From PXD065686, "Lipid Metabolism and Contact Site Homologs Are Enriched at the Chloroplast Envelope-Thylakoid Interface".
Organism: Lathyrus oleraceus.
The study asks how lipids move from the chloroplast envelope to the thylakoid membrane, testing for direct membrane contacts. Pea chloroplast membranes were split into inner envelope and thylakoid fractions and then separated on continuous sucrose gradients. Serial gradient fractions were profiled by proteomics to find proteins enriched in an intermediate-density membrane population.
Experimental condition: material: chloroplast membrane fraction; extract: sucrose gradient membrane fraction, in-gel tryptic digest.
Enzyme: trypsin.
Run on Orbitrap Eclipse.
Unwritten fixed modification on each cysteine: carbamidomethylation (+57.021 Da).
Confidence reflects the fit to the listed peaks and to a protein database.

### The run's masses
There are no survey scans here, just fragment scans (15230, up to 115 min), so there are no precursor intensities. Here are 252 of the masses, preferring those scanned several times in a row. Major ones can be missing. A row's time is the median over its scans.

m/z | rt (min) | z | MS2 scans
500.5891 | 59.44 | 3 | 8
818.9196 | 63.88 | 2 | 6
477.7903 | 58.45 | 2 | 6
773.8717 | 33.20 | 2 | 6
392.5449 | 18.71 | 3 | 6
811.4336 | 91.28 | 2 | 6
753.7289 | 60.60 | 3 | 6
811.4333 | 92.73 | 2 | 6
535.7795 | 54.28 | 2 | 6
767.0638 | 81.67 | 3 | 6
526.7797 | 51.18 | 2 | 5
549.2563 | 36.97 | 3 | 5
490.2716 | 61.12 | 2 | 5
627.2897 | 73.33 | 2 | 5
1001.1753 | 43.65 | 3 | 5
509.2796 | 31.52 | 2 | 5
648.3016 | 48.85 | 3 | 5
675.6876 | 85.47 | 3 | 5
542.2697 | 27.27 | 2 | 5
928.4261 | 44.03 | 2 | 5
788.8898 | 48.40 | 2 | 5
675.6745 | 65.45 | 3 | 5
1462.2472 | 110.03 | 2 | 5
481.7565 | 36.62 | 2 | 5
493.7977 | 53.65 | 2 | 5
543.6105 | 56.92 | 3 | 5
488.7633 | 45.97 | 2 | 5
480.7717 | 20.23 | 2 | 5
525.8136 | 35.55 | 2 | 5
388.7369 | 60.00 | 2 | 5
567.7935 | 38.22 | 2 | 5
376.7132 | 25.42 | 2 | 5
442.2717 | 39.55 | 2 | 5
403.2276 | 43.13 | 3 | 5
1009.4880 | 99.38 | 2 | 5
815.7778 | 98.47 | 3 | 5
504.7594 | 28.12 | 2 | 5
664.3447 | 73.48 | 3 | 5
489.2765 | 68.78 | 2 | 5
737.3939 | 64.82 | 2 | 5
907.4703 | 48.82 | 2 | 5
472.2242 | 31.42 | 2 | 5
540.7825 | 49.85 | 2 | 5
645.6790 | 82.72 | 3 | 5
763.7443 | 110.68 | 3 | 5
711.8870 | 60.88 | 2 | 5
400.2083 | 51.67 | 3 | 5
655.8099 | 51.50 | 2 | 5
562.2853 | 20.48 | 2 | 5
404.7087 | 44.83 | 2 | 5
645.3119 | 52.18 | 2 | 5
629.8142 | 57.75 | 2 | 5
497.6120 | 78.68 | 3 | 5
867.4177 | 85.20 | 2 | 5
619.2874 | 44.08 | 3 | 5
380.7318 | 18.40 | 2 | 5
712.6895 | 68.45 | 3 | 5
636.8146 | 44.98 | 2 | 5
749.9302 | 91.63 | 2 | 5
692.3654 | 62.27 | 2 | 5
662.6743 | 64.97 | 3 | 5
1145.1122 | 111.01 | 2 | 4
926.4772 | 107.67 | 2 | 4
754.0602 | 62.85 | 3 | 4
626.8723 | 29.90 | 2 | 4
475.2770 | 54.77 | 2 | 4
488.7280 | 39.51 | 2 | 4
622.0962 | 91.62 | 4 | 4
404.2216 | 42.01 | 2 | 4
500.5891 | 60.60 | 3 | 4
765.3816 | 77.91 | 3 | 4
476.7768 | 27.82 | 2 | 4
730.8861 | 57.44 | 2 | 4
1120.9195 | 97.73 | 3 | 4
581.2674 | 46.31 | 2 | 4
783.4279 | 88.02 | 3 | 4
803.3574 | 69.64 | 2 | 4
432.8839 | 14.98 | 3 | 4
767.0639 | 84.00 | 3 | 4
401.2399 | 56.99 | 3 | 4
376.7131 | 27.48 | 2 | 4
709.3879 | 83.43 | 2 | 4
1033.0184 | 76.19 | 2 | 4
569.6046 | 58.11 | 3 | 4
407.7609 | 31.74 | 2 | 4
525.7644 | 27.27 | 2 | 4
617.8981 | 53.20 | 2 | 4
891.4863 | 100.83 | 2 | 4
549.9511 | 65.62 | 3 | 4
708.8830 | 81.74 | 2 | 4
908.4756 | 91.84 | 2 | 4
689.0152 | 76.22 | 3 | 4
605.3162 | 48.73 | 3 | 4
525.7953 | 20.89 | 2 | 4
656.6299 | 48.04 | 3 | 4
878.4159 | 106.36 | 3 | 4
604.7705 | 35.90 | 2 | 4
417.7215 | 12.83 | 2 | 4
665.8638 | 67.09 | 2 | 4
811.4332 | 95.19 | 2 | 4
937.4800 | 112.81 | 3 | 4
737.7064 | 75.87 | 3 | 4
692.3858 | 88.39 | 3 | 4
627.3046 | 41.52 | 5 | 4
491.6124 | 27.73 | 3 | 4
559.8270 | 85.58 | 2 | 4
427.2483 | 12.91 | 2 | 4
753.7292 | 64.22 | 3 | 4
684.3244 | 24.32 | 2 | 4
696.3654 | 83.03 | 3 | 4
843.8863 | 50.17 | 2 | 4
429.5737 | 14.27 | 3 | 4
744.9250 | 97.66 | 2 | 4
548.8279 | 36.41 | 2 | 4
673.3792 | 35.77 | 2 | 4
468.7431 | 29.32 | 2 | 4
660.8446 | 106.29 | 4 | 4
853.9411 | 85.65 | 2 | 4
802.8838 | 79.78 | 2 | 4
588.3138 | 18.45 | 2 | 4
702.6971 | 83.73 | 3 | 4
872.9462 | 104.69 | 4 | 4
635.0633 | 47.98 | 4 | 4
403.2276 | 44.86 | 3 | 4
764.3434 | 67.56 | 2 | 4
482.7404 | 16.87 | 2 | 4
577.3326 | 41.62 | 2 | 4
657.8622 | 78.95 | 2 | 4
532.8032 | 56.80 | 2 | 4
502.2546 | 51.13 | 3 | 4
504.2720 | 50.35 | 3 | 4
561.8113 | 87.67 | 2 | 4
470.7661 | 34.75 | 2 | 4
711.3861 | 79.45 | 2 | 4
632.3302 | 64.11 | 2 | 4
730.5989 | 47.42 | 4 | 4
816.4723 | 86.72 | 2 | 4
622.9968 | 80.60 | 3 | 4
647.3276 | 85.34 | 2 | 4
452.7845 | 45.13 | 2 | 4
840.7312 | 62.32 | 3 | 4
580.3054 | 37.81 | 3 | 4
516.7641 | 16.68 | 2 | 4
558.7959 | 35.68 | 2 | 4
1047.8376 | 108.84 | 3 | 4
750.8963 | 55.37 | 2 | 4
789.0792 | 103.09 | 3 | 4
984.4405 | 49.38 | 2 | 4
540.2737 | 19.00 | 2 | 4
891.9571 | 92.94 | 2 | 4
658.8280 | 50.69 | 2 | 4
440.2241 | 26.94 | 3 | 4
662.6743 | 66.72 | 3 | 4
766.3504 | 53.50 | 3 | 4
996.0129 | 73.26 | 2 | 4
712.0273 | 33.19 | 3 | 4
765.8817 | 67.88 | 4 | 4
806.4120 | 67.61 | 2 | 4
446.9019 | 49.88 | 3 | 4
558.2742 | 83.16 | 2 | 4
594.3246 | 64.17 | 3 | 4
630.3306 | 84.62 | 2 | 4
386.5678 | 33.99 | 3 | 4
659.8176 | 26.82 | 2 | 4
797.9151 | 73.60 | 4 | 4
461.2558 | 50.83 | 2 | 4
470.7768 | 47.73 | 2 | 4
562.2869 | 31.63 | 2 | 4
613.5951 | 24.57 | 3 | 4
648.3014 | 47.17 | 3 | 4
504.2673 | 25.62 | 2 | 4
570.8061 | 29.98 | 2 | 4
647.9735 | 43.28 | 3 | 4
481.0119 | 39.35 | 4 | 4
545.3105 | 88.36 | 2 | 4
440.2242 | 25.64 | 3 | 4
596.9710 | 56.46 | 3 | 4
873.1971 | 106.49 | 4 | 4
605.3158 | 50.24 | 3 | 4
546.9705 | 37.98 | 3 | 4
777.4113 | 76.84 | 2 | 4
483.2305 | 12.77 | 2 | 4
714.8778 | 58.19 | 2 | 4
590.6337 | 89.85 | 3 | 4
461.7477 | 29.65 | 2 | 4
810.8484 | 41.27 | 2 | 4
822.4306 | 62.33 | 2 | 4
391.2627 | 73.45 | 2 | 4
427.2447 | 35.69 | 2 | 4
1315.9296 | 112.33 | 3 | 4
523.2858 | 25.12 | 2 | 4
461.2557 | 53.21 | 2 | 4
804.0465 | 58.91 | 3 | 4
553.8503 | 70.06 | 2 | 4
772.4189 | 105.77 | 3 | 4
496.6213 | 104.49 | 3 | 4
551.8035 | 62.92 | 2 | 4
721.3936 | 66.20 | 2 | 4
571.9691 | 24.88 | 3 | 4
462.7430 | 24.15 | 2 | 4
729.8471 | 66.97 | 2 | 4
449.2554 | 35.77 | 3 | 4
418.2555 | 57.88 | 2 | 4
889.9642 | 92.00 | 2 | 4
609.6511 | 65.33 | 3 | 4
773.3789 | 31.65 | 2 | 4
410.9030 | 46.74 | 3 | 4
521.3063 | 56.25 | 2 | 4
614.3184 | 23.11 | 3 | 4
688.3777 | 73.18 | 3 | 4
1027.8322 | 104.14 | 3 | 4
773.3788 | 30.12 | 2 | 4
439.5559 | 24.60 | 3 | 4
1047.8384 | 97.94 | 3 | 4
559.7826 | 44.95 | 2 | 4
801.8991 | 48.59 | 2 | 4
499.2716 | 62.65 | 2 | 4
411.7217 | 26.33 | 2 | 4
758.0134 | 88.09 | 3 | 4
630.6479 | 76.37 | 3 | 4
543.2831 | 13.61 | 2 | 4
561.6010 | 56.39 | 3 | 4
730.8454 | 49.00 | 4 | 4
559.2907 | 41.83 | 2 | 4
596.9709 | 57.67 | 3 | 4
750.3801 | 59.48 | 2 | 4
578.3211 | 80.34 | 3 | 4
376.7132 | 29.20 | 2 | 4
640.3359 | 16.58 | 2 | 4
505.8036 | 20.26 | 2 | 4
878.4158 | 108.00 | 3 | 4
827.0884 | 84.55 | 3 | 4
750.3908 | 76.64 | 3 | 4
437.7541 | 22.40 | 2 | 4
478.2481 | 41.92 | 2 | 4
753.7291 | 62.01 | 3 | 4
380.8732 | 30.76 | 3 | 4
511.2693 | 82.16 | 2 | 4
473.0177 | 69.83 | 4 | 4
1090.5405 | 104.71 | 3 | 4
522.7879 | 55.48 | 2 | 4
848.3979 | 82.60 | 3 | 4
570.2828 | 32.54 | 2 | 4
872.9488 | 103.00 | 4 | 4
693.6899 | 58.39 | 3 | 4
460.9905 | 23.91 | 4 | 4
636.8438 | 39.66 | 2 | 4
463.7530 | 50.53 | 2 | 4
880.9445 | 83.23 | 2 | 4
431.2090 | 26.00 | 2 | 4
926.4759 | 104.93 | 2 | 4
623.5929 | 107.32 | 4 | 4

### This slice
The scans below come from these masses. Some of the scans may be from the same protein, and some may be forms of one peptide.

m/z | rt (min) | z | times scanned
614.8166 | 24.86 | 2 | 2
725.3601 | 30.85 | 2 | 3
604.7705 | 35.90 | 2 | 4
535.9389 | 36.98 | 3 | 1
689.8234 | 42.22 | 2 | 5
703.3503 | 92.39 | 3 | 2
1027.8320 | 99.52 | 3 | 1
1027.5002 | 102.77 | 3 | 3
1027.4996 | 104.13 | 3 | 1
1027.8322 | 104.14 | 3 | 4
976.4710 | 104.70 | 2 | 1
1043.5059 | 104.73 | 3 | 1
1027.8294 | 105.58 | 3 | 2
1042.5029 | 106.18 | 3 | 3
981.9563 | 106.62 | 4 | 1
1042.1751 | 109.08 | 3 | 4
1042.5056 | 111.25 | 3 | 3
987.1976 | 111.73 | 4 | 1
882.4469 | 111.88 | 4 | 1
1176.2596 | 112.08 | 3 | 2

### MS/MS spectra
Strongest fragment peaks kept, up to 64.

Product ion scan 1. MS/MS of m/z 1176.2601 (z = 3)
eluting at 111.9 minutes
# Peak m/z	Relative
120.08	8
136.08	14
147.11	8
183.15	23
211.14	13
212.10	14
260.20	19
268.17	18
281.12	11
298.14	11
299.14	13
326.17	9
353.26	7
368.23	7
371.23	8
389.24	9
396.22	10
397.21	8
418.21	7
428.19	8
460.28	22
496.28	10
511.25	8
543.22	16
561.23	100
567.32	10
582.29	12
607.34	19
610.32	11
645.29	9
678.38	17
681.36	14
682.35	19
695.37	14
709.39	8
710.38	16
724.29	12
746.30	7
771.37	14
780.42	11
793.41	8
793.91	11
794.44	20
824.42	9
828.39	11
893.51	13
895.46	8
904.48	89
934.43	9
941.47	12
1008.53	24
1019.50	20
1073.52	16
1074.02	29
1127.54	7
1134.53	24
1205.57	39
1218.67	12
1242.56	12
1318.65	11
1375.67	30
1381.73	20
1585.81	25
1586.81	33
Assignment: IAGGPLGEVVDPLYPGGSFDPLGLADDPEAFAELK, 99%
Source protein: Chlorophyll a-b binding protein AB80, chloroplastic (AB80, P07371) (or a close relative)
Assignments:
120.08 → Imm-F
136.08 → Imm-Y
147.11 → y1
183.15 → int(PL-CO)
211.14 → int(PL)
212.10 → int(GGP)
260.20 → y2
268.17 → int(GPL)
298.14 → int(PEA)
299.14 → int(PGGS)
326.17 → int(DPL)
368.23 → a5
371.23 → y3-H2O
389.24 → y3
396.22 → b5
397.21 → int(PLGE)
460.28 → y4
496.28 → int(PLGEV)
561.23 → int(PGGSFD)
567.32 → int(PLGLAD)
607.34 → y5
645.29 → int(PEAFAE)
678.38 → y6
695.37 → b8
793.41 → y15^2
793.91 → y15^2 iso1
794.44 → b9
893.51 → b10
904.48 → y8
1008.53 → b11
1019.50 → y9
1073.52 → y21^2
1074.02 → y21^2 iso1
1134.53 → y10
1205.57 → y11
1218.67 → b13
1318.65 → y12
1375.67 → y13
1381.73 → b14
1585.81 → y15
1586.81 → y15 iso1

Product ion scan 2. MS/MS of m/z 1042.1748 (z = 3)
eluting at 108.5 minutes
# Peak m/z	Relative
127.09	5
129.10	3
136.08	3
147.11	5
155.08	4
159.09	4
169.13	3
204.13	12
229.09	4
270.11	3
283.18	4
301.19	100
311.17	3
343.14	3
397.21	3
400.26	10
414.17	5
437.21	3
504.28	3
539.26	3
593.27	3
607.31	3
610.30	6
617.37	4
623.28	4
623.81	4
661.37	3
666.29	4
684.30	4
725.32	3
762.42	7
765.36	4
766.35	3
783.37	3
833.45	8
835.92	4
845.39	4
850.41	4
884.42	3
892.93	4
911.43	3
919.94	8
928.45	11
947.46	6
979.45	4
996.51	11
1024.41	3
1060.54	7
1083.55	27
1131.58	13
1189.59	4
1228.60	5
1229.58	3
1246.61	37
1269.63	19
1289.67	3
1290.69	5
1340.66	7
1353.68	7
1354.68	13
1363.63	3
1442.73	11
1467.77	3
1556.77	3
Assignment: GPLENLADHLADPVNNNAWSYATNFVPGK, 99%
Source protein: Chlorophyll a-b binding protein AB80, chloroplastic (AB80, P07371) (or a close relative)
Assignments:
127.09 → a2
129.10 → y1-H2O
136.08 → Imm-Y
147.11 → y1
155.08 → b2
159.09 → Imm-W
204.13 → y2
229.09 → int(NN)
283.18 → y3-H2O
301.19 → y3
311.17 → int(PVN)
343.14 → int(NNN)
397.21 → b4
400.26 → y4
414.17 → int(NNNA)
437.21 → int(LADH)
539.26 → int(PVNNN)
607.31 → b6-NH3
610.30 → int(PVNNNA)
623.81 → b12^2
661.37 → y6
762.42 → y7
833.45 → y8
835.92 → b16^2
884.42 → b17-NH3^2
892.93 → b17^2
919.94 → b18-NH3^2
928.45 → b18^2
947.46 → b9
996.51 → y9
1060.54 → b10
1083.55 → y10
1131.58 → b11
1228.60 → b12-H2O
1229.58 → b12-NH3
1246.61 → b12
1269.63 → y11
1340.66 → y12
1442.73 → b14
1556.77 → b15

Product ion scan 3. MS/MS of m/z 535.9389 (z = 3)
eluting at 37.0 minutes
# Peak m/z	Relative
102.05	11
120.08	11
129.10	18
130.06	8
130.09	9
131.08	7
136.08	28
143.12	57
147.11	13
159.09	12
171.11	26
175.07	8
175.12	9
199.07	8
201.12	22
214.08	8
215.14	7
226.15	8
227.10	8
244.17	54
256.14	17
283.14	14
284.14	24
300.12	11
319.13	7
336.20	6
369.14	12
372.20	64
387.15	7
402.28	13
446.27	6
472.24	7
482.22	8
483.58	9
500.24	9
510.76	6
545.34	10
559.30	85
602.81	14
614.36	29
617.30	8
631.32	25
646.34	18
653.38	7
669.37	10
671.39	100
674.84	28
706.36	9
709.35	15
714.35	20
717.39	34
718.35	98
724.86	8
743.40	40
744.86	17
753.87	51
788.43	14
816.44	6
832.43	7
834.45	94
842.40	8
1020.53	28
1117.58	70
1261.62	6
Assignment: VASSGSPWYGPDRVK, 99%
Source protein: Chlorophyll a-b binding protein AB80, chloroplastic (AB80, P07371) (or a close relative)
Assignments:
129.10 → y1-H2O
130.09 → y1-NH3
136.08 → Imm-Y
143.12 → a2
147.11 → y1
159.09 → Imm-W
171.11 → b2
175.07 → int(SS)
256.14 → int(PW-CO)
284.14 → int(PW)
319.13 → int(SSGS)
336.20 → y6^2
402.28 → y3
559.30 → y9^2
602.81 → y10^2
614.36 → y5
631.32 → y11^2
653.38 → y6-H2O
671.39 → y6
674.84 → y12^2
709.35 → y13-H2O^2
718.35 → y13^2
744.86 → y14-H2O^2
753.87 → y14^2
816.44 → y7-H2O
834.45 → y7
1020.53 → y8
1117.58 → y9

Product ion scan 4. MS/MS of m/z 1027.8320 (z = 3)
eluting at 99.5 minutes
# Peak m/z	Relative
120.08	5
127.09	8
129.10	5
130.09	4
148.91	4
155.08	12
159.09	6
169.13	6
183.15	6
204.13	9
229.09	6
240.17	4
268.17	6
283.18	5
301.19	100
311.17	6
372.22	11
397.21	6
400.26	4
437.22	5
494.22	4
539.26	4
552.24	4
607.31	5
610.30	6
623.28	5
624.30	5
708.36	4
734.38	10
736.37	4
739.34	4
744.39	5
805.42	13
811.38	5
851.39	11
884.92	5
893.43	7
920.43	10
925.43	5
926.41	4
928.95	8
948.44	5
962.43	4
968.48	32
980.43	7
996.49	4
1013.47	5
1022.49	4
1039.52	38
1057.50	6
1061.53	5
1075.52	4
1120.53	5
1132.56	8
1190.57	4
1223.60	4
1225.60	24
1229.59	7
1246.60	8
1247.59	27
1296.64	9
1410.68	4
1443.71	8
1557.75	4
Assignment: GPIEN(+0.98)LADHLADPVNNNAWAYATNFAPGK, 90%
Source protein: a variant or close relative of Chlorophyll a-b binding protein AB80, chloroplastic (AB80, P07371)
Assignments:
120.08 → Imm-F
127.09 → a2
129.10 → y1-H2O
130.09 → y1-NH3
155.08 → b2
159.09 → Imm-W
204.13 → y2
229.09 → int(NN)
240.17 → a3
268.17 → b3
283.18 → y3-H2O
301.19 → y3
311.17 → int(PVN)
372.22 → y4
397.21 → b4
437.22 → int(LADH)
494.22 → b5-H2O
539.26 → int(PVNNN)
607.31 → b6-H2O
610.30 → int(PVNNNA)
624.30 → b12^2
734.38 → y7
805.42 → y8
811.38 → b8
884.92 → b17-NH3^2
893.43 → b17^2
920.43 → b18-NH3^2
928.95 → b18^2
948.44 → b9
968.48 → y9
1013.47 → b19-NH3^2
1022.49 → y10-NH3
1039.52 → y10
1057.50 → b20^2
1061.53 → b10
1132.56 → b11
1225.60 → y11
1229.59 → b12-H2O
1247.59 → b12
1296.64 → y12
1410.68 → y13
1443.71 → b14
1557.75 → b15

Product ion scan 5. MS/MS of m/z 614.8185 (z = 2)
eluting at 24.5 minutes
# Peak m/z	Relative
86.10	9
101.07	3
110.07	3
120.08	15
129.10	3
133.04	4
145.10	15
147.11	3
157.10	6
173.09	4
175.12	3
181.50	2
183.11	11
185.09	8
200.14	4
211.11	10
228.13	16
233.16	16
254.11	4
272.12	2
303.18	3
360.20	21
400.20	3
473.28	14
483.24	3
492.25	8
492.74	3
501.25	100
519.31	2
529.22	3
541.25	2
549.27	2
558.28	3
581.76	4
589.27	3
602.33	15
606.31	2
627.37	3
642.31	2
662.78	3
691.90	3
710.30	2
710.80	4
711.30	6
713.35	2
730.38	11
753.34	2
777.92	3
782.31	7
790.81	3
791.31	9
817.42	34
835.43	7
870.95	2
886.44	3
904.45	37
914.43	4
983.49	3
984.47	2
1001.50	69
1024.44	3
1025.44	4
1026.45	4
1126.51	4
Assignment: LNPSSQELGGAR, 99%
Source protein: a variant or close relative of Chlorophyll a-b binding protein AB80, chloroplastic (AB80, P07371)
Assignments:
86.10 → Imm-L/I
101.07 → Imm-Q
157.10 → int(PS-CO)
175.12 → y1
185.09 → int(PS)
200.14 → a2
211.11 → b2-NH3
228.13 → b2
254.11 → int(PSS-H2O)
272.12 → int(PSS)
303.18 → y3
360.20 → y4
473.28 → y5
492.25 → y10-H2O^2
492.74 → y10-NH3^2
501.25 → y10^2
529.22 → int(PSSQE)
549.27 → y11-H2O^2
558.28 → y11^2
602.33 → y6
606.31 → parent-NH3^2
642.31 → int(PSSQEL)
713.35 → y7-NH3
730.38 → y7
817.42 → y8
886.44 → y9-H2O
904.45 → y9
983.49 → b10
984.47 → y10-NH3
1001.50 → y10

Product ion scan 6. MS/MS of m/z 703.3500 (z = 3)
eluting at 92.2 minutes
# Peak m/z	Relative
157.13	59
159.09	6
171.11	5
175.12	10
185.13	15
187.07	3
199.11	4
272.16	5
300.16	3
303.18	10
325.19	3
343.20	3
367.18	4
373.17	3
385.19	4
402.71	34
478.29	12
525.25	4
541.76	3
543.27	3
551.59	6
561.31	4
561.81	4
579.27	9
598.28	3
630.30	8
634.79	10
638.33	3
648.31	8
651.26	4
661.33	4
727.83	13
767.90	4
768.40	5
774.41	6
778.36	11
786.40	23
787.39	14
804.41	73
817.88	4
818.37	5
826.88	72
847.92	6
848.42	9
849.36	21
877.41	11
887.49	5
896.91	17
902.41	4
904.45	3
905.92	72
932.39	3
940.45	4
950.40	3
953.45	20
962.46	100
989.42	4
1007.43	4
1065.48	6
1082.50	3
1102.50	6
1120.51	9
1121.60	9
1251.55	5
Assignment: AILGTPTWWYDPNDFRR, 99%
Source protein: Uncharacterized protein (KIW84_061211, A0A9D5A426)
Assignments:
157.13 → a2
159.09 → Imm-W
171.11 → int(LG)
175.12 → y1
185.13 → b2
199.11 → int(TP)
272.16 → int(LGT)
300.16 → int(TPT)
367.18 → int(PTW-H2O)
373.17 → int(WW)
385.19 → int(PTW)
402.71 → y6^2
478.29 → y3
541.76 → y8^2
630.30 → int(PNDFR)
634.79 → y9^2
651.26 → int(WWYD)
727.83 → y10^2
778.36 → y11^2
786.40 → y6-H2O
787.39 → y6-NH3
804.41 → y6
817.88 → y12-H2O^2
818.37 → y12-NH3^2
826.88 → y12^2
849.36 → int(PTWWYD)
877.41 → y13^2
896.91 → y14-H2O^2
902.41 → y7-NH3
905.92 → y14^2
953.45 → y15-H2O^2
962.46 → y15^2
1065.48 → y8-NH3
1082.50 → y8
1251.55 → y9-NH3

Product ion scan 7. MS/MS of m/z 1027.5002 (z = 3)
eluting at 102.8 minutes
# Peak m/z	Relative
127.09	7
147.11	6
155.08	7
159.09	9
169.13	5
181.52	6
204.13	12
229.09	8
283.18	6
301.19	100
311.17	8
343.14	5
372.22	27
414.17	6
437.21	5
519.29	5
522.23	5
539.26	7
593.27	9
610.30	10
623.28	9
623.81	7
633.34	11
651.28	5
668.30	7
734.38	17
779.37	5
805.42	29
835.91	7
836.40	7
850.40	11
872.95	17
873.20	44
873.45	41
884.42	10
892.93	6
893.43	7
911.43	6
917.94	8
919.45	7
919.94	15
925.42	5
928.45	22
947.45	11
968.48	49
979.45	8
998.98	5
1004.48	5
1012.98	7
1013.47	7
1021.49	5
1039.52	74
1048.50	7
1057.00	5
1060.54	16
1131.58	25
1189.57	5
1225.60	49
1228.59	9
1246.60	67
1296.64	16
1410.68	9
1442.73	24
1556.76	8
Against scan 4, the neutral mass is about 1.00 Da lighter. Recurring here: scan 4's y4, y7, y8, y9, y10, y11, y12 and y13. Moved by the same mass, divided by the ion's charge: scan 4's b9 to 947.45, b10 to 1060.54, b11 to 1131.58, b12 to 1246.60, b12^2 to 623.81.
Assignment: GPIENLADHLADPVNNNAWAYATNFAPGK, 99%
Source protein: a variant or close relative of Chlorophyll a-b binding protein AB80, chloroplastic (AB80, P07371)
Assignments:
127.09 → a2
147.11 → y1
155.08 → b2
159.09 → Imm-W
204.13 → y2
229.09 → int(NN)
283.18 → y3-H2O
301.19 → y3
311.17 → int(PVN)
343.14 → int(NNN)
372.22 → y4
414.17 → int(NNNA)
437.21 → int(LADH)
519.29 → y5
539.26 → int(PVNNN)
610.30 → int(PVNNNA)
623.81 → b12^2
633.34 → y6
734.38 → y7
805.42 → y8
835.91 → b16^2
884.42 → b17-NH3^2
892.93 → b17^2
893.43 → b17^2 iso1
917.94 → y17^2
919.45 → b18-H2O^2
919.94 → b18-NH3^2
928.45 → b18^2
947.45 → b9
968.48 → y9
1012.98 → b19-NH3^2
1021.49 → b19^2
1039.52 → y10
1048.50 → b20-NH3^2
1057.00 → b20^2
1060.54 → b10
1131.58 → b11
1225.60 → y11
1228.59 → b12-H2O
1246.60 → b12
1296.64 → y12
1410.68 → y13
1442.73 → b14
1556.76 → b15

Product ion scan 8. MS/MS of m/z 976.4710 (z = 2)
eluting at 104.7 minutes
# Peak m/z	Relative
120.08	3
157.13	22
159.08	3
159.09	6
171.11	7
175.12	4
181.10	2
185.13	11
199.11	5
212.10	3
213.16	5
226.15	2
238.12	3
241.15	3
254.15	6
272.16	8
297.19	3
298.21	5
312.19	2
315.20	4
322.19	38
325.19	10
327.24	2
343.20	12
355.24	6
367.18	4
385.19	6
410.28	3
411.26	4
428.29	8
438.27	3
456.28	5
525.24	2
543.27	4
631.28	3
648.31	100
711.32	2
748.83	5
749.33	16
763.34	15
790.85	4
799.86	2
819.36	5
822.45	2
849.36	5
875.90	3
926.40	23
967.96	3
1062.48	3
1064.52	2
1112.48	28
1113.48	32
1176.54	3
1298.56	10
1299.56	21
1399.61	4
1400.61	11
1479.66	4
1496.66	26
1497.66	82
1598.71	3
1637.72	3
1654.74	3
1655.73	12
Compared with scan 6, the neutral mass is about 156.10 Da lighter. The peaks in common include that scan's b2 and y1. Shifted by that mass, divided by the ion's charge: that scan's y3 to 322.19 (y2 here), y6 to 648.31 (y5 here), y8 to 926.40 (y7 here), y12^2 to 748.83 (y11^2 here).
Assignment: AILGTPTWWYDPNDFR, 99%
Source protein: Uncharacterized protein (KIW84_061211, A0A9D5A426)
Assignments:
120.08 → Imm-F
157.13 → a2
159.08 → int(GT)
159.09 → Imm-W
171.11 → int(LG)
175.12 → y1
181.10 → int(TP-H2O)
185.13 → b2
199.11 → int(TP)
212.10 → int(PN)
254.15 → int(LGT-H2O)
272.16 → int(LGT)
298.21 → b3
322.19 → y2
327.24 → a4
355.24 → b4
367.18 → int(PTW-H2O)
385.19 → int(PTW)
428.29 → a5
438.27 → b5-H2O
456.28 → b5
631.28 → y5-NH3
648.31 → y5
748.83 → y11^2
763.34 → y6
790.85 → y12-NH3^2
822.45 → b8-H2O
849.36 → int(PTWWYD)
875.90 → y14-NH3^2
926.40 → y7
967.96 → parent-NH3^2
1112.48 → y8
1113.48 → y8 iso1
1298.56 → y9
1399.61 → y10
1496.66 → y11
1654.74 → y13

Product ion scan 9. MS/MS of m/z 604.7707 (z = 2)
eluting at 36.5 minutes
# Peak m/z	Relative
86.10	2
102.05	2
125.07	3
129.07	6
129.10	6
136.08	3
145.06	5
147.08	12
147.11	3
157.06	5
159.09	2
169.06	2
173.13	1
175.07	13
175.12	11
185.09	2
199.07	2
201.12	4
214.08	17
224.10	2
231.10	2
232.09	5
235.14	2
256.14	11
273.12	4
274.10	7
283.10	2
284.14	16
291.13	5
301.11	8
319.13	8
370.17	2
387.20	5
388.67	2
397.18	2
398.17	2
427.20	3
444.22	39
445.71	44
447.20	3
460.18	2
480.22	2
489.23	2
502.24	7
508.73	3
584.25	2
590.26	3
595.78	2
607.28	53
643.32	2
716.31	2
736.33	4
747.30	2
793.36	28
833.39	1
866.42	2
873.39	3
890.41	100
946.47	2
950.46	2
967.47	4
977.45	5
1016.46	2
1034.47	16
Assignment: SSGSPWYGPDR, 99%
Source protein: Chlorophyll a-b binding protein AB80, chloroplastic (AB80, P07371) (or a close relative)
Assignments:
136.08 → Imm-Y
145.06 → int(SG)
147.08 → a2
157.06 → b2-H2O
159.09 → Imm-W
175.07 → b2
175.12 → y1
185.09 → int(SP)
214.08 → b3-H2O
232.09 → b3
256.14 → int(PW-CO)
273.12 → y2-NH3
284.14 → int(PW)
291.13 → a4
301.11 → b4-H2O
319.13 → b4
370.17 → y3-NH3
387.20 → y3
388.67 → y6-NH3^2
397.18 → y6^2
398.17 → b5-H2O
427.20 → y4-NH3
444.22 → y4
445.71 → y7^2
447.20 → int(PWY)
480.22 → y8-H2O^2
489.23 → y8^2
508.73 → y9-H2O^2
584.25 → b6-H2O
590.26 → y5-NH3
607.28 → y5
716.31 → int(PWYGPD)
747.30 → b7-H2O
793.36 → y6
873.39 → y7-NH3
890.41 → y7
977.45 → y8
1016.46 → y9-H2O
1034.47 → y9

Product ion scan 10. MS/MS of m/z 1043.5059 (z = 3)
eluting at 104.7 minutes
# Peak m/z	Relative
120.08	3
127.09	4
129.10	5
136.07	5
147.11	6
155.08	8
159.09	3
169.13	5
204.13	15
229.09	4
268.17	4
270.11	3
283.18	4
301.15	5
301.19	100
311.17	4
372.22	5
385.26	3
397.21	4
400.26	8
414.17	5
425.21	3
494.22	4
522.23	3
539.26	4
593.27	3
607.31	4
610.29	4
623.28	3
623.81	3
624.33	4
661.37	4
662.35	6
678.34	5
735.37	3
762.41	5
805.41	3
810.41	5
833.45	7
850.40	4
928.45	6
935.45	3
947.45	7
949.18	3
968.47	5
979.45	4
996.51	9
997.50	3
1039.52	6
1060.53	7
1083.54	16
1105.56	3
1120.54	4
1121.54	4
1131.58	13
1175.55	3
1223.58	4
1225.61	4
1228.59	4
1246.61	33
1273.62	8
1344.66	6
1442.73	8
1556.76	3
Against scan 2, this peptide measures about 3.99 Da heavier. The peaks in common include that scan's y2, y3, y4, y6, y7, y8, y9 and y10. Moved by the same mass: that scan's y11 to 1273.62, y12 to 1344.66.
Assignment: GPLENLADHLADPVNNNAW(+3.99)SYATNFVPGK, 90%
Source protein: Chlorophyll a-b binding protein AB80, chloroplastic (AB80, P07371) (or a close relative)
Assignments:
120.08 → Imm-F
127.09 → a2
129.10 → y1-H2O
136.07 → Imm-Y
147.11 → y1
155.08 → b2
159.09 → Imm-W
204.13 → y2
229.09 → int(NN)
268.17 → b3
283.18 → y3-H2O
301.19 → y3
311.17 → int(PVN)
397.21 → b4
400.26 → y4
414.17 → int(NNNA)
425.21 → int(PVNN)
494.22 → b5-NH3
539.26 → int(PVNNN)
607.31 → b6-NH3
610.29 → int(PVNNNA)
623.81 → b12^2
624.33 → b6
661.37 → y6
678.34 → b7-NH3
762.41 → y7
810.41 → b8
833.45 → y8
928.45 → b18^2
947.45 → b9
996.51 → y9
1060.53 → b10
1083.54 → y10
1131.58 → b11
1175.55 → b22-NH3^2
1228.59 → b12-H2O
1246.61 → b12
1273.62 → y11
1344.66 → y12
1442.73 → b14
1556.76 → b15

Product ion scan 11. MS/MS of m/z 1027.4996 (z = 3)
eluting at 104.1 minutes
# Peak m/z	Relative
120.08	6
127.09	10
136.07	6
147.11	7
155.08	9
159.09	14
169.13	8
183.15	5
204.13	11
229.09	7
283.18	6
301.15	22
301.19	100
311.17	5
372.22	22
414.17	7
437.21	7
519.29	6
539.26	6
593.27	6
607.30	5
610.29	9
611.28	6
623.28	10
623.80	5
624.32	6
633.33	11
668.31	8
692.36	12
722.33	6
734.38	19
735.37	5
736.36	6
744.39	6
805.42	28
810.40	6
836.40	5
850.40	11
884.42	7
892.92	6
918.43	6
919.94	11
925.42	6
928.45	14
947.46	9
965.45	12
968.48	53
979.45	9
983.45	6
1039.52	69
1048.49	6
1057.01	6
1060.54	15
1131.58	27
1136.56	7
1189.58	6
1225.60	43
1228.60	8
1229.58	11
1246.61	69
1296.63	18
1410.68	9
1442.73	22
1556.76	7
The same precursor as scan 7. The peaks in common include scan 7's y6, y7, y8, y9, y10, y11, y12 and y13.
Assignment: GPIENLADHLADPVNNNAWAYATNFAPGK, 99%
Source protein: a variant or close relative of Chlorophyll a-b binding protein AB80, chloroplastic (AB80, P07371)
Assignments:
120.08 → Imm-F
127.09 → a2
136.07 → Imm-Y
147.11 → y1
155.08 → b2
159.09 → Imm-W
204.13 → y2
229.09 → int(NN)
283.18 → y3-H2O
301.19 → y3
311.17 → int(PVN)
372.22 → y4
414.17 → int(NNNA)
437.21 → int(LADH)
519.29 → y5
539.26 → int(PVNNN)
607.30 → b6-NH3
610.29 → int(PVNNNA)
623.80 → b12^2
633.33 → y6
734.38 → y7
805.42 → y8
810.40 → b8
884.42 → b17-NH3^2
892.92 → b17^2
919.94 → b18-NH3^2
928.45 → b18^2
947.46 → b9
968.48 → y9
1039.52 → y10
1048.49 → b20-NH3^2
1057.01 → b20^2
1060.54 → b10
1131.58 → b11
1225.60 → y11
1228.60 → b12-H2O
1229.58 → b12-NH3
1246.61 → b12
1296.63 → y12
1410.68 → y13
1442.73 → b14
1556.76 → b15

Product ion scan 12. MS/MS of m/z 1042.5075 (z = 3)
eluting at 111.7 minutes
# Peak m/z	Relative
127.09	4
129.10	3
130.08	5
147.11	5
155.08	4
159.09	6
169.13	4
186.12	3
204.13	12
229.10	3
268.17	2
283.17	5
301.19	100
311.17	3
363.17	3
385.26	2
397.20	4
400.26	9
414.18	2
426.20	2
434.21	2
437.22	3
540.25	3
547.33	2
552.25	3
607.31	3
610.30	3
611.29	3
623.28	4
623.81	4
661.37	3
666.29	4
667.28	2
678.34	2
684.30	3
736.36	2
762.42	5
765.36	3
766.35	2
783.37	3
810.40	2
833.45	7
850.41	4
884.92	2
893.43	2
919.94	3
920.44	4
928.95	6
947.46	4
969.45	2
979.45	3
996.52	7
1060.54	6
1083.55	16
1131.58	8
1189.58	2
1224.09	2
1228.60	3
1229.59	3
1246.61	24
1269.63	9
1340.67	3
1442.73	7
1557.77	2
Against scan 2, this peptide measures about 1.00 Da heavier. The peaks in common include that scan's y4, y6, y7, y8, y9, y10, y11 and y12. Shifted by that mass, divided by the ion's charge: that scan's b15 to 1557.77, b17^2 to 893.43, b18^2 to 928.95.
Assignment: GPLENLADHLADPVN(+0.98)NNAWSYATNFVPGK, 60%; alternatively GPLENLADHLADPVNNN(+0.98)AWSYATNFVPGK, 15%; alternatively GPLENLADHLADPVNN(+0.98)NAWSYATNFVPGK, 15%
Source protein: Chlorophyll a-b binding protein AB80, chloroplastic (AB80, P07371) (or a close relative)
Assignments (top candidate):
127.09 → a2
129.10 → y1-H2O
147.11 → y1
155.08 → b2
159.09 → Imm-W
204.13 → y2
268.17 → b3
301.19 → y3
400.26 → y4
426.20 → int(PVN(+0.98)N)
434.21 → int(ATNF)
437.22 → int(LADH)
540.25 → int(PVN(+0.98)NN)
547.33 → y5
607.31 → b6-NH3
623.81 → b12^2
661.37 → y6
762.42 → y7
810.40 → b8
833.45 → y8
884.92 → b17-NH3^2
893.43 → b17^2
919.94 → b18-H2O^2
920.44 → b18-NH3^2
928.95 → b18^2
947.46 → b9
996.52 → y9
1060.54 → b10
1083.55 → y10
1131.58 → b11
1228.60 → b12-H2O
1229.59 → b12-NH3
1246.61 → b12
1269.63 → y11
1340.67 → y12
1442.73 → b14
1557.77 → b15

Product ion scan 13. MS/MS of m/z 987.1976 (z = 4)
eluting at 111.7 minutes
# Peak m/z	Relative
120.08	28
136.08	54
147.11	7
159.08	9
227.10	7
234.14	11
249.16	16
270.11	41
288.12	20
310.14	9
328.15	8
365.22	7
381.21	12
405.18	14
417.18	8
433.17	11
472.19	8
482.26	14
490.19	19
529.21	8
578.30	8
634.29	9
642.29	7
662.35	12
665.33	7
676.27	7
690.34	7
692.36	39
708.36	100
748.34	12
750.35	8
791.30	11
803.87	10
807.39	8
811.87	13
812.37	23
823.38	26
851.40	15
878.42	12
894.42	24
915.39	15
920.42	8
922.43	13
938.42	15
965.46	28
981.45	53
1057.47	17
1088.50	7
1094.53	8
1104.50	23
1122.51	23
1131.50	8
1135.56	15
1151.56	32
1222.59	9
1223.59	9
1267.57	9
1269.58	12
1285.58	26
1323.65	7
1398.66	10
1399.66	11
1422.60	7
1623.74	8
Assignment: YLGPFSGESPSYLTGEFPGDYGWDTAGLSADPETFSK, 99%
Source protein: Chlorophyll a-b binding protein AB80, chloroplastic (AB80, P07371) (or a close relative)
Assignments:
120.08 → Imm-F
136.08 → Imm-Y
147.11 → y1
159.08 → int(TG)
227.10 → int(PE)
234.14 → y2
249.16 → a2
270.11 → int(PGD)
288.12 → int(TGE)
310.14 → int(PET-H2O)
328.15 → int(PET)
381.21 → y3
417.18 → int(FPGD)
433.17 → int(PGDY)
482.26 → y4
490.19 → int(PGDYG)
578.30 → b5
665.33 → b6
676.27 → int(PGDYGW)
690.34 → y6-H2O
708.36 → y6
803.87 → y15-H2O^2
823.38 → y7
851.40 → b8
894.42 → y8
920.42 → b9-H2O
938.42 → b9
981.45 → y9
1057.47 → y20^2
1094.53 → y10
1104.50 → b11-H2O
1122.51 → b11
1151.56 → y11
1222.59 → y12
1223.59 → y12 iso1
1267.57 → b12-H2O
1285.58 → b12
1323.65 → y13
1398.66 → b13
1399.66 → b13 iso1

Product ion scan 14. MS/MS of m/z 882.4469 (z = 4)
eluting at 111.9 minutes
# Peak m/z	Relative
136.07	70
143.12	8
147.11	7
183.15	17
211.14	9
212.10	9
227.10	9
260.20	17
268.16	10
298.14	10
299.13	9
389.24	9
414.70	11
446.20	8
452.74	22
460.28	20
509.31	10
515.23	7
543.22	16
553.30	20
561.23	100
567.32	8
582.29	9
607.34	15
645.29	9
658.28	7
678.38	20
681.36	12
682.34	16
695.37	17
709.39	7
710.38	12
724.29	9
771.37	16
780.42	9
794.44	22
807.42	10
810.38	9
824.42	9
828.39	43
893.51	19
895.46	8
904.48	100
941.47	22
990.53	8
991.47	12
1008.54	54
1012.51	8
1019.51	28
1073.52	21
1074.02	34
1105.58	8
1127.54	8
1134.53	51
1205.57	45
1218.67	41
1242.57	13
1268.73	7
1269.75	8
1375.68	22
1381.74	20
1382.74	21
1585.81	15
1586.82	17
Same neutral mass as scan 1, in a different charge state and at about the same time. The peaks in common include that scan's y6, y8, y9, y10, y11, y13, y15 and y21^2.
Assignment: IAGGPLGEVVDPLYPGGSFDPLGLADDPEAFAELK, 99%
Source protein: Chlorophyll a-b binding protein AB80, chloroplastic (AB80, P07371) (or a close relative)
Assignments:
136.07 → Imm-Y
147.11 → y1
183.15 → int(PL-CO)
211.14 → int(PL)
212.10 → int(GGP)
227.10 → int(PE)
260.20 → y2
268.16 → int(GPL)
298.14 → int(PEA)
299.13 → int(PGGS)
389.24 → y3
446.20 → int(PGGSF)
452.74 → y8^2
460.28 → y4
509.31 → b6
561.23 → int(PGGSFD)
567.32 → int(PLGLAD)
607.34 → y5
645.29 → int(PEAFAE)
678.38 → y6
695.37 → b8
794.44 → b9
807.42 → y7
893.51 → b10
904.48 → y8
990.53 → b11-H2O
1008.54 → b11
1019.51 → y9
1073.52 → y21^2
1074.02 → y21^2 iso1
1105.58 → b12
1134.53 → y10
1205.57 → y11
1218.67 → b13
1375.68 → y13
1381.74 → b14
1382.74 → b14 iso1
1585.81 → y15
1586.82 → y15 iso1

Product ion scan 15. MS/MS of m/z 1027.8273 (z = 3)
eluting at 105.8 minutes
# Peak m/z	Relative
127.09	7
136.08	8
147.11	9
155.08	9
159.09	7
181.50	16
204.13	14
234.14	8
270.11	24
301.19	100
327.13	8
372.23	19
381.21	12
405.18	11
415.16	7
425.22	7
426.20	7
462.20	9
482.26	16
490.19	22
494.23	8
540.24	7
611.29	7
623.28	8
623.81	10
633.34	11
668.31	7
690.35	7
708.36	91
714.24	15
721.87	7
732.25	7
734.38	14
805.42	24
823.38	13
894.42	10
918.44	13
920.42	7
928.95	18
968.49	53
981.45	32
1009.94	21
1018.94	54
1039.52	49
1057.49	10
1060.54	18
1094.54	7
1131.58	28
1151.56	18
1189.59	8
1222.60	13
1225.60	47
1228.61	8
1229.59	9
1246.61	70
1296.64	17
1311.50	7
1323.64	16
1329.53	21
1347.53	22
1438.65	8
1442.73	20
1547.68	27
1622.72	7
Assignment: GPIENLADHLADPVNN(+0.98)NAWAYATNFAPGK, 40%; alternatively GPIENLADHLADPVN(+0.98)NNAWAYATNFAPGK, 30%; alternatively GPIENLADHLADPVNNN(+0.98)AWAYATNFAPGK, 30%
Source protein: a variant or close relative of Chlorophyll a-b binding protein AB80, chloroplastic (AB80, P07371)
Assignments (top candidate):
127.09 → a2
136.08 → Imm-Y
147.11 → y1
155.08 → b2
159.09 → Imm-W
204.13 → y2
301.19 → y3
372.23 → y4
415.16 → int(NN(+0.98)NA)
426.20 → int(DPVN)
494.23 → b5-NH3
540.24 → int(PVNN(+0.98)N)
623.81 → b12^2
633.34 → y6
721.87 → b14^2
734.38 → y7
805.42 → y8
918.44 → y17^2
928.95 → b18^2
968.49 → y9
1039.52 → y10
1060.54 → b10
1131.58 → b11
1225.60 → y11
1228.61 → b12-H2O
1229.59 → y23^2
1246.61 → b12
1296.64 → y12
1442.73 → b14
1622.72 → y15-NH3

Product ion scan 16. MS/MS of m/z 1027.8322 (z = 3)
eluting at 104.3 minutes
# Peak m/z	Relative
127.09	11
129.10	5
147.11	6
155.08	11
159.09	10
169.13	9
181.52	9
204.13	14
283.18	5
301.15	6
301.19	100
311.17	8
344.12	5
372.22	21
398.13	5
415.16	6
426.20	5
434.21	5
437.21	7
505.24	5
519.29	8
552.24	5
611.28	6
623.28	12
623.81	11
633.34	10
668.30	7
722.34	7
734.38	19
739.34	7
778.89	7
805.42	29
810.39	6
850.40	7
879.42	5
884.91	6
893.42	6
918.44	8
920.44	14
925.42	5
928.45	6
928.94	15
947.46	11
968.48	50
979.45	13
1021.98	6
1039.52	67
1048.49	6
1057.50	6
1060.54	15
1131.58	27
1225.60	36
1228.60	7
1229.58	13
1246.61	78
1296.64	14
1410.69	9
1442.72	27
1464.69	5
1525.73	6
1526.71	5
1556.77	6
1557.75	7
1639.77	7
Same precursor as scan 4, but 5 min later. A modification may sit on another residue here, which would move the fragments between the two sites. The peaks in common include that scan's y4, y7, y8, y9, y10, y11, y12 and y13.
Assignment: GPIENLADHLADPVNN(+0.98)NAWAYATNFAPGK, 70%; alternatively GPIENLADHLADPVN(+0.98)NNAWAYATNFAPGK, 20%; alternatively GPIENLADHLADPVNNN(+0.98)AWAYATNFAPGK, 10%
Source protein: a variant or close relative of Chlorophyll a-b binding protein AB80, chloroplastic (AB80, P07371)
Assignments (top candidate):
127.09 → a2
129.10 → y1-H2O
147.11 → y1
155.08 → b2
159.09 → Imm-W
204.13 → y2
283.18 → y3-H2O
301.19 → y3
311.17 → int(PVN)
344.12 → int(NN(+0.98)N)
372.22 → y4
415.16 → int(NN(+0.98)NA)
426.20 → int(DPVN)
434.21 → int(ATNF)
437.21 → int(LADH)
519.29 → y5
611.28 → int(PVNN(+0.98)NA)
623.81 → b12^2
633.34 → y6
734.38 → y7
778.89 → b15^2
805.42 → y8
810.39 → b8
884.91 → b17-NH3^2
893.42 → b17^2
918.44 → y17^2
920.44 → b18-NH3^2
928.94 → b18^2
947.46 → b9
968.48 → y9
1021.98 → b19^2
1039.52 → y10
1048.49 → b20-H2O^2
1057.50 → b20^2
1060.54 → b10
1131.58 → b11
1225.60 → y11
1228.60 → b12-H2O
1229.58 → y23^2
1246.61 → b12
1296.64 → y12
1410.69 → y13
1442.72 → b14
1525.73 → y14
1556.77 → b15
1639.77 → y15

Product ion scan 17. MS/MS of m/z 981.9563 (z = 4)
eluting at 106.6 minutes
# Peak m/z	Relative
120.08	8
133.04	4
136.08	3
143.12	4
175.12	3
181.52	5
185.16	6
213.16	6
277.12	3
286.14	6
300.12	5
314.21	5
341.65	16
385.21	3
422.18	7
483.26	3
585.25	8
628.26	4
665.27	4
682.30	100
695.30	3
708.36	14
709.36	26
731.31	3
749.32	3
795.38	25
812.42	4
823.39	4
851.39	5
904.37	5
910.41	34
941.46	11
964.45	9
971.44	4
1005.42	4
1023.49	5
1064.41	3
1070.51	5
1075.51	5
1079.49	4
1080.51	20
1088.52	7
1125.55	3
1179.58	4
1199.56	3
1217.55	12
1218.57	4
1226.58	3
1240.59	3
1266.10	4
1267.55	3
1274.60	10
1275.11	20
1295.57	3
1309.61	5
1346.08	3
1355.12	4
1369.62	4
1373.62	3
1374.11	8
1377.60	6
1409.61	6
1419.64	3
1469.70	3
Assignment: LVTPDGTQEFECPSDVYILDHAEEVGIDLPYSCR, 99%
Source protein: Ferredoxin-1, chloroplastic (PETF, P09911)
Assignments:
120.08 → Imm-F
133.04 → Imm-C(cam)
136.08 → Imm-Y
175.12 → y1
185.16 → a2
213.16 → b2
277.12 → int(EF)
286.14 → int(EVG)
300.12 → int(PSD)
314.21 → b3
341.65 → y5^2
385.21 → int(VGID)
422.18 → y3
585.25 → y4
628.26 → int(PDGTQE)
665.27 → y5-NH3
682.30 → y5
795.38 → y6
812.42 → b8
823.39 → y14^2
910.41 → y7
941.46 → b9
1023.49 → y8
1070.51 → b10-H2O
1075.51 → y18^2
1080.51 → y9
1088.52 → b10
1179.58 → y10
1199.56 → b11-H2O
1266.10 → y22-NH3^2
1274.60 → y22^2
1275.11 → y22^2 iso1
1373.62 → b24^2
1374.11 → b24^2 iso1
1377.60 → b12

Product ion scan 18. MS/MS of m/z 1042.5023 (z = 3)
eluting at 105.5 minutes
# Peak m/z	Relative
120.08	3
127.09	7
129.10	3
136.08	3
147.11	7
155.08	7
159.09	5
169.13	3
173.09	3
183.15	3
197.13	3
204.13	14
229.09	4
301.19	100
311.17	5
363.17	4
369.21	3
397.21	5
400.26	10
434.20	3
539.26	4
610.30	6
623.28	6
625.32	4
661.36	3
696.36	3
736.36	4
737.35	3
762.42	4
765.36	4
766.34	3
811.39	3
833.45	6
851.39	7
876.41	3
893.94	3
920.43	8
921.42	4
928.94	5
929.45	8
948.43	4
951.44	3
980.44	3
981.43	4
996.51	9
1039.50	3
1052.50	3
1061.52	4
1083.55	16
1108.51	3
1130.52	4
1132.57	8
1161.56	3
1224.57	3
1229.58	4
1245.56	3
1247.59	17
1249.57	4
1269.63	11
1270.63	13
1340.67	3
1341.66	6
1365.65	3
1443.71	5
Compared with scan 2, the neutral mass is about 0.98 Da heavier. Recurring here: that scan's y4, y6, y7, y8, y9, y10, y11 and y12. Moved by the same mass: that scan's b9 to 948.43, b10 to 1061.52, b11 to 1132.57, b12 to 1247.59, b14 to 1443.71.
Assignment: GPLEN(+0.98)LADHLADPVNNNAWSYATNFVPGK, 95%
Source protein: Chlorophyll a-b binding protein AB80, chloroplastic (AB80, P07371) (or a close relative)
Assignments:
120.08 → Imm-F
127.09 → a2
129.10 → y1-H2O
136.08 → Imm-Y
147.11 → y1
155.08 → b2
159.09 → Imm-W
169.13 → int(PV-CO)
173.09 → int(AT)
197.13 → int(PV)
204.13 → y2
229.09 → int(NN)
301.19 → y3
311.17 → int(PVN)
363.17 → int(TNF)
369.21 → a4
397.21 → b4
400.26 → y4
434.20 → int(ATNF)
539.26 → int(PVNNN)
610.30 → int(PVNNNA)
625.32 → b6
661.36 → y6
696.36 → b7
762.42 → y7
811.39 → b8
833.45 → y8
920.43 → b18-NH3^2
928.94 → b18^2
929.45 → b18^2 iso1
948.43 → b9
996.51 → y9
1061.52 → b10
1083.55 → y10
1132.57 → b11
1224.57 → b23-NH3^2
1229.58 → b12-H2O
1247.59 → b12
1269.63 → y11
1270.63 → y11 iso1
1340.67 → y12
1443.71 → b14

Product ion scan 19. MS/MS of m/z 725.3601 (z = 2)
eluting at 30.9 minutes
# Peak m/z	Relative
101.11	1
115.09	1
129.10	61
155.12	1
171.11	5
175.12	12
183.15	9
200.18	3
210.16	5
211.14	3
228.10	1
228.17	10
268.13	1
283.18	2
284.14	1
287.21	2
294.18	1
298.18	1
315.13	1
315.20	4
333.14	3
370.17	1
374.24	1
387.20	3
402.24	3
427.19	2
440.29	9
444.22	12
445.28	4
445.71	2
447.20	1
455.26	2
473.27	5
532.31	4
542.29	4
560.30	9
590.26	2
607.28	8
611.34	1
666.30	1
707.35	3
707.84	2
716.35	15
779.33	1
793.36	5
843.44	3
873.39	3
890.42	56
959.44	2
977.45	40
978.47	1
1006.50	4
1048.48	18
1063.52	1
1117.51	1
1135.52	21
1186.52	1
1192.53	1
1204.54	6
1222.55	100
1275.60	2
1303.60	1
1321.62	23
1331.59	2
Assignment: KVSSASPWYGPDR, 99%
Source protein: a variant or close relative of Chlorophyll a-b binding protein AB80, chloroplastic (AB80, P07371)
Assignments:
101.11 → a1
175.12 → y1
200.18 → a2
210.16 → b2-H2O
211.14 → b2-NH3
228.17 → b2
284.14 → int(PW)
287.21 → a3
298.18 → b3-NH3
315.20 → b3
333.14 → int(SSAS)
370.17 → y3-NH3
374.24 → a4
387.20 → y3
402.24 → b4
427.19 → y4-NH3
444.22 → y4
445.28 → a5
445.71 → y7^2
447.20 → int(PWY)
455.26 → b5-H2O
473.27 → b5
532.31 → a6
542.29 → b6-H2O
560.30 → b6
590.26 → y5-NH3
607.28 → y5
716.35 → parent-H2O^2
793.36 → y6
843.44 → b8
873.39 → y7-NH3
890.42 → y7
959.44 → y8-H2O
977.45 → y8
1006.50 → b9
1048.48 → y9
1063.52 → b10
1117.51 → y10-H2O
1135.52 → y10
1204.54 → y11-H2O
1222.55 → y11
1275.60 → b12
1303.60 → y12-H2O
1321.62 → y12

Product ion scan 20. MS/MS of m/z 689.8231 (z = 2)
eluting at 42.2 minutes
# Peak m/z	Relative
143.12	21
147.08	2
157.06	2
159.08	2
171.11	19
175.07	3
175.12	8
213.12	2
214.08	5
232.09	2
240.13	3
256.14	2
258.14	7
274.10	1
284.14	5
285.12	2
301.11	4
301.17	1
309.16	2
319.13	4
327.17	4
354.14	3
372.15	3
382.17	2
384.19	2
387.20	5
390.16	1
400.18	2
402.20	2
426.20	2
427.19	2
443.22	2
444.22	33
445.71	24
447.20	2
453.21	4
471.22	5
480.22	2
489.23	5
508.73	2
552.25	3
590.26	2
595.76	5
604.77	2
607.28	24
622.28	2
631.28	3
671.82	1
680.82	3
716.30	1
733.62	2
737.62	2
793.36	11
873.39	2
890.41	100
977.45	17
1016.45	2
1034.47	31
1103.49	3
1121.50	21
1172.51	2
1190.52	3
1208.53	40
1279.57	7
Against scan 9, this peptide measures about 170.10 Da heavier. Shared peaks include scan 9's y3, y4, y5, y6, y7, y7^2, y8 and y9. Shifted by that mass: scan 9's b3 to 402.20 (b5 here), b4 to 489.23 (b6 here).
Assignment: VASSGSPWYGPDR, 99%
Source protein: Chlorophyll a-b binding protein AB80, chloroplastic (AB80, P07371) (or a close relative)
Assignments:
143.12 → a2
147.08 → int(SS-CO)
157.06 → int(SS-H2O)
159.08 → int(AS)
171.11 → b2
175.07 → int(SS)
175.12 → y1
214.08 → int(SSG-H2O)
232.09 → int(SSG)
240.13 → b3-H2O
256.14 → int(PW-CO)
258.14 → b3
284.14 → int(PW)
319.13 → int(SSGS)
327.17 → b4-H2O
384.19 → b5-H2O
387.20 → y3
402.20 → b5
427.19 → y4-NH3
444.22 → y4
445.71 → y7^2
447.20 → int(PWY)
471.22 → b6-H2O
480.22 → y8-H2O^2
489.23 → b6
508.73 → y9-H2O^2
552.25 → y10-H2O^2
590.26 → y5-NH3
595.76 → y11-H2O^2
604.77 → y11^2
607.28 → y5
631.28 → y12-H2O^2
680.82 → parent-H2O^2
716.30 → int(PWYGPD)
793.36 → y6
873.39 → y7-NH3
890.41 → y7
977.45 → y8
1016.45 → y9-H2O
1034.47 → y9
1103.49 → y10-H2O
1121.50 → y10
1190.52 → y11-H2O
1208.53 → y11
1279.57 → y12

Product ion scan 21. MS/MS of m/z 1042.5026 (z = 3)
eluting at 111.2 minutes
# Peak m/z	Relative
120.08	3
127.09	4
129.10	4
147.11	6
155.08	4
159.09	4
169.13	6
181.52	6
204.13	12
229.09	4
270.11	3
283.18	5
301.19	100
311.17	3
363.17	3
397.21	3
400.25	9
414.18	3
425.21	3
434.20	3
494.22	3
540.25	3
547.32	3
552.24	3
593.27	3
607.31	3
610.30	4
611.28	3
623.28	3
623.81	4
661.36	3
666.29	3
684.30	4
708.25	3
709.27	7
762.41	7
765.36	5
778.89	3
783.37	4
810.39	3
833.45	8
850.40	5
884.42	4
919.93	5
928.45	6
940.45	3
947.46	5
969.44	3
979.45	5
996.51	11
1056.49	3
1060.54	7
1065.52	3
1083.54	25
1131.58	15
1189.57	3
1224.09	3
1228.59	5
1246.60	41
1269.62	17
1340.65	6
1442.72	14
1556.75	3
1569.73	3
Same precursor as scan 18, but 6 min later. A modification may sit on another residue here, which would move the fragments between the two sites. The peaks in common include that scan's y4, y6, y7, y8, y9, y10, y11 and y12.
Assignment: GPLENLADHLADPVNNN(+0.98)AWSYATNFVPGK, 55%; alternatively GPLENLADHLADPVNN(+0.98)NAWSYATNFVPGK, 45%
Source protein: Chlorophyll a-b binding protein AB80, chloroplastic (AB80, P07371) (or a close relative)
Assignments (top candidate):
120.08 → Imm-F
127.09 → a2
129.10 → y1-H2O
147.11 → y1
155.08 → b2
159.09 → Imm-W
204.13 → y2
229.09 → int(NN)
283.18 → y3-H2O
301.19 → y3
311.17 → int(PVN)
363.17 → int(TNF)
397.21 → b4
400.25 → y4
425.21 → int(PVNN)
434.20 → int(ATNF)
494.22 → b5-NH3
547.32 → y5
607.31 → b6-NH3
623.81 → b12^2
661.36 → y6
762.41 → y7
778.89 → b15^2
810.39 → b8
833.45 → y8
884.42 → b17-H2O^2
919.93 → b18-H2O^2
940.45 → y17^2
947.46 → b9
996.51 → y9
1056.49 → b20-H2O^2
1060.54 → b10
1083.54 → y10
1131.58 → b11
1228.59 → b12-H2O
1246.60 → b12
1269.62 → y11
1340.65 → y12
1442.72 → b14
1556.75 → b15
1569.73 → y14

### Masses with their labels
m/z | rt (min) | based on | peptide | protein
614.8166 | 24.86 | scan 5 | LNPSSQELGGAR | a variant or close relative of AB80
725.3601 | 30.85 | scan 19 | KVSSASPWYGPDR | a variant or close relative of AB80
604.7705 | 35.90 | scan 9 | SSGSPWYGPDR | AB80 (or a close relative)
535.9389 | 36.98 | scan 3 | VASSGSPWYGPDRVK | AB80 (or a close relative)
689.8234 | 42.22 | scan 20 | VASSGSPWYGPDR | AB80 (or a close relative)
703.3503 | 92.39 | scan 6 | AILGTPTWWYDPNDFRR | Uncharacterized protein (A0A9D5A426)
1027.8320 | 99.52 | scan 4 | GPIEN(+0.98)LADHLADPVNNNAWAYATNFAPGK | a variant or close relative of AB80
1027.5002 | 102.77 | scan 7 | GPIENLADHLADPVNNNAWAYATNFAPGK | a variant or close relative of AB80
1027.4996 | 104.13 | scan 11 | GPIENLADHLADPVNNNAWAYATNFAPGK | a variant or close relative of AB80
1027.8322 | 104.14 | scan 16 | GPIENLADHLADPVNN(+0.98)NAWAYATNFAPGK (site uncertain) | a variant or close relative of AB80
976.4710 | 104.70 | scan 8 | AILGTPTWWYDPNDFR | Uncharacterized protein (A0A9D5A426)
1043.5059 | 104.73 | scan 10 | GPLENLADHLADPVNNNAW(+3.99)SYATNFVPGK | AB80 (or a close relative)
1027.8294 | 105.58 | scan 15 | GPIENLADHLADPVNN(+0.98)NAWAYATNFAPGK (site uncertain) | a variant or close relative of AB80
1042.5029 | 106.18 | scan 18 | GPLEN(+0.98)LADHLADPVNNNAWSYATNFVPGK | AB80 (or a close relative)
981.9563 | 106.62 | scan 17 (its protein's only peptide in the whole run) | LVTPDGTQEFECPSDVYILDHAEEVGIDLPYSCR | PETF (rests on one peptide)
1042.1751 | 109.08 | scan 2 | GPLENLADHLADPVNNNAWSYATNFVPGK | AB80 (or a close relative)
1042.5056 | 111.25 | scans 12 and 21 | GPLENLADHLADPVN(+0.98)NNAWSYATNFVPGK (site uncertain) | AB80 (or a close relative)
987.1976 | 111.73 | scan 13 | YLGPFSGESPSYLTGEFPGDYGWDTAGLSADPETFSK | AB80 (or a close relative)
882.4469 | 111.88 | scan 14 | IAGGPLGEVVDPLYPGGSFDPLGLADDPEAFAELK | AB80 (or a close relative)
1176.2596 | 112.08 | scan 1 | IAGGPLGEVVDPLYPGGSFDPLGLADDPEAFAELK | AB80 (or a close relative)

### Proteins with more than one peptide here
- Scans 1, 2, 3, 4, 5, 7, 9, 10, 11, 12, 13, 14, 15, 16, 18, 19, 20 and 21: 9 peptides of Chlorophyll a-b binding protein AB80, chloroplastic (AB80, P07371) or of its close relatives.
- Scans 6 and 8: 2 peptides of Uncharacterized protein (KIW84_061211, A0A9D5A426). These scans cover residues 269-285 of its 297 residues.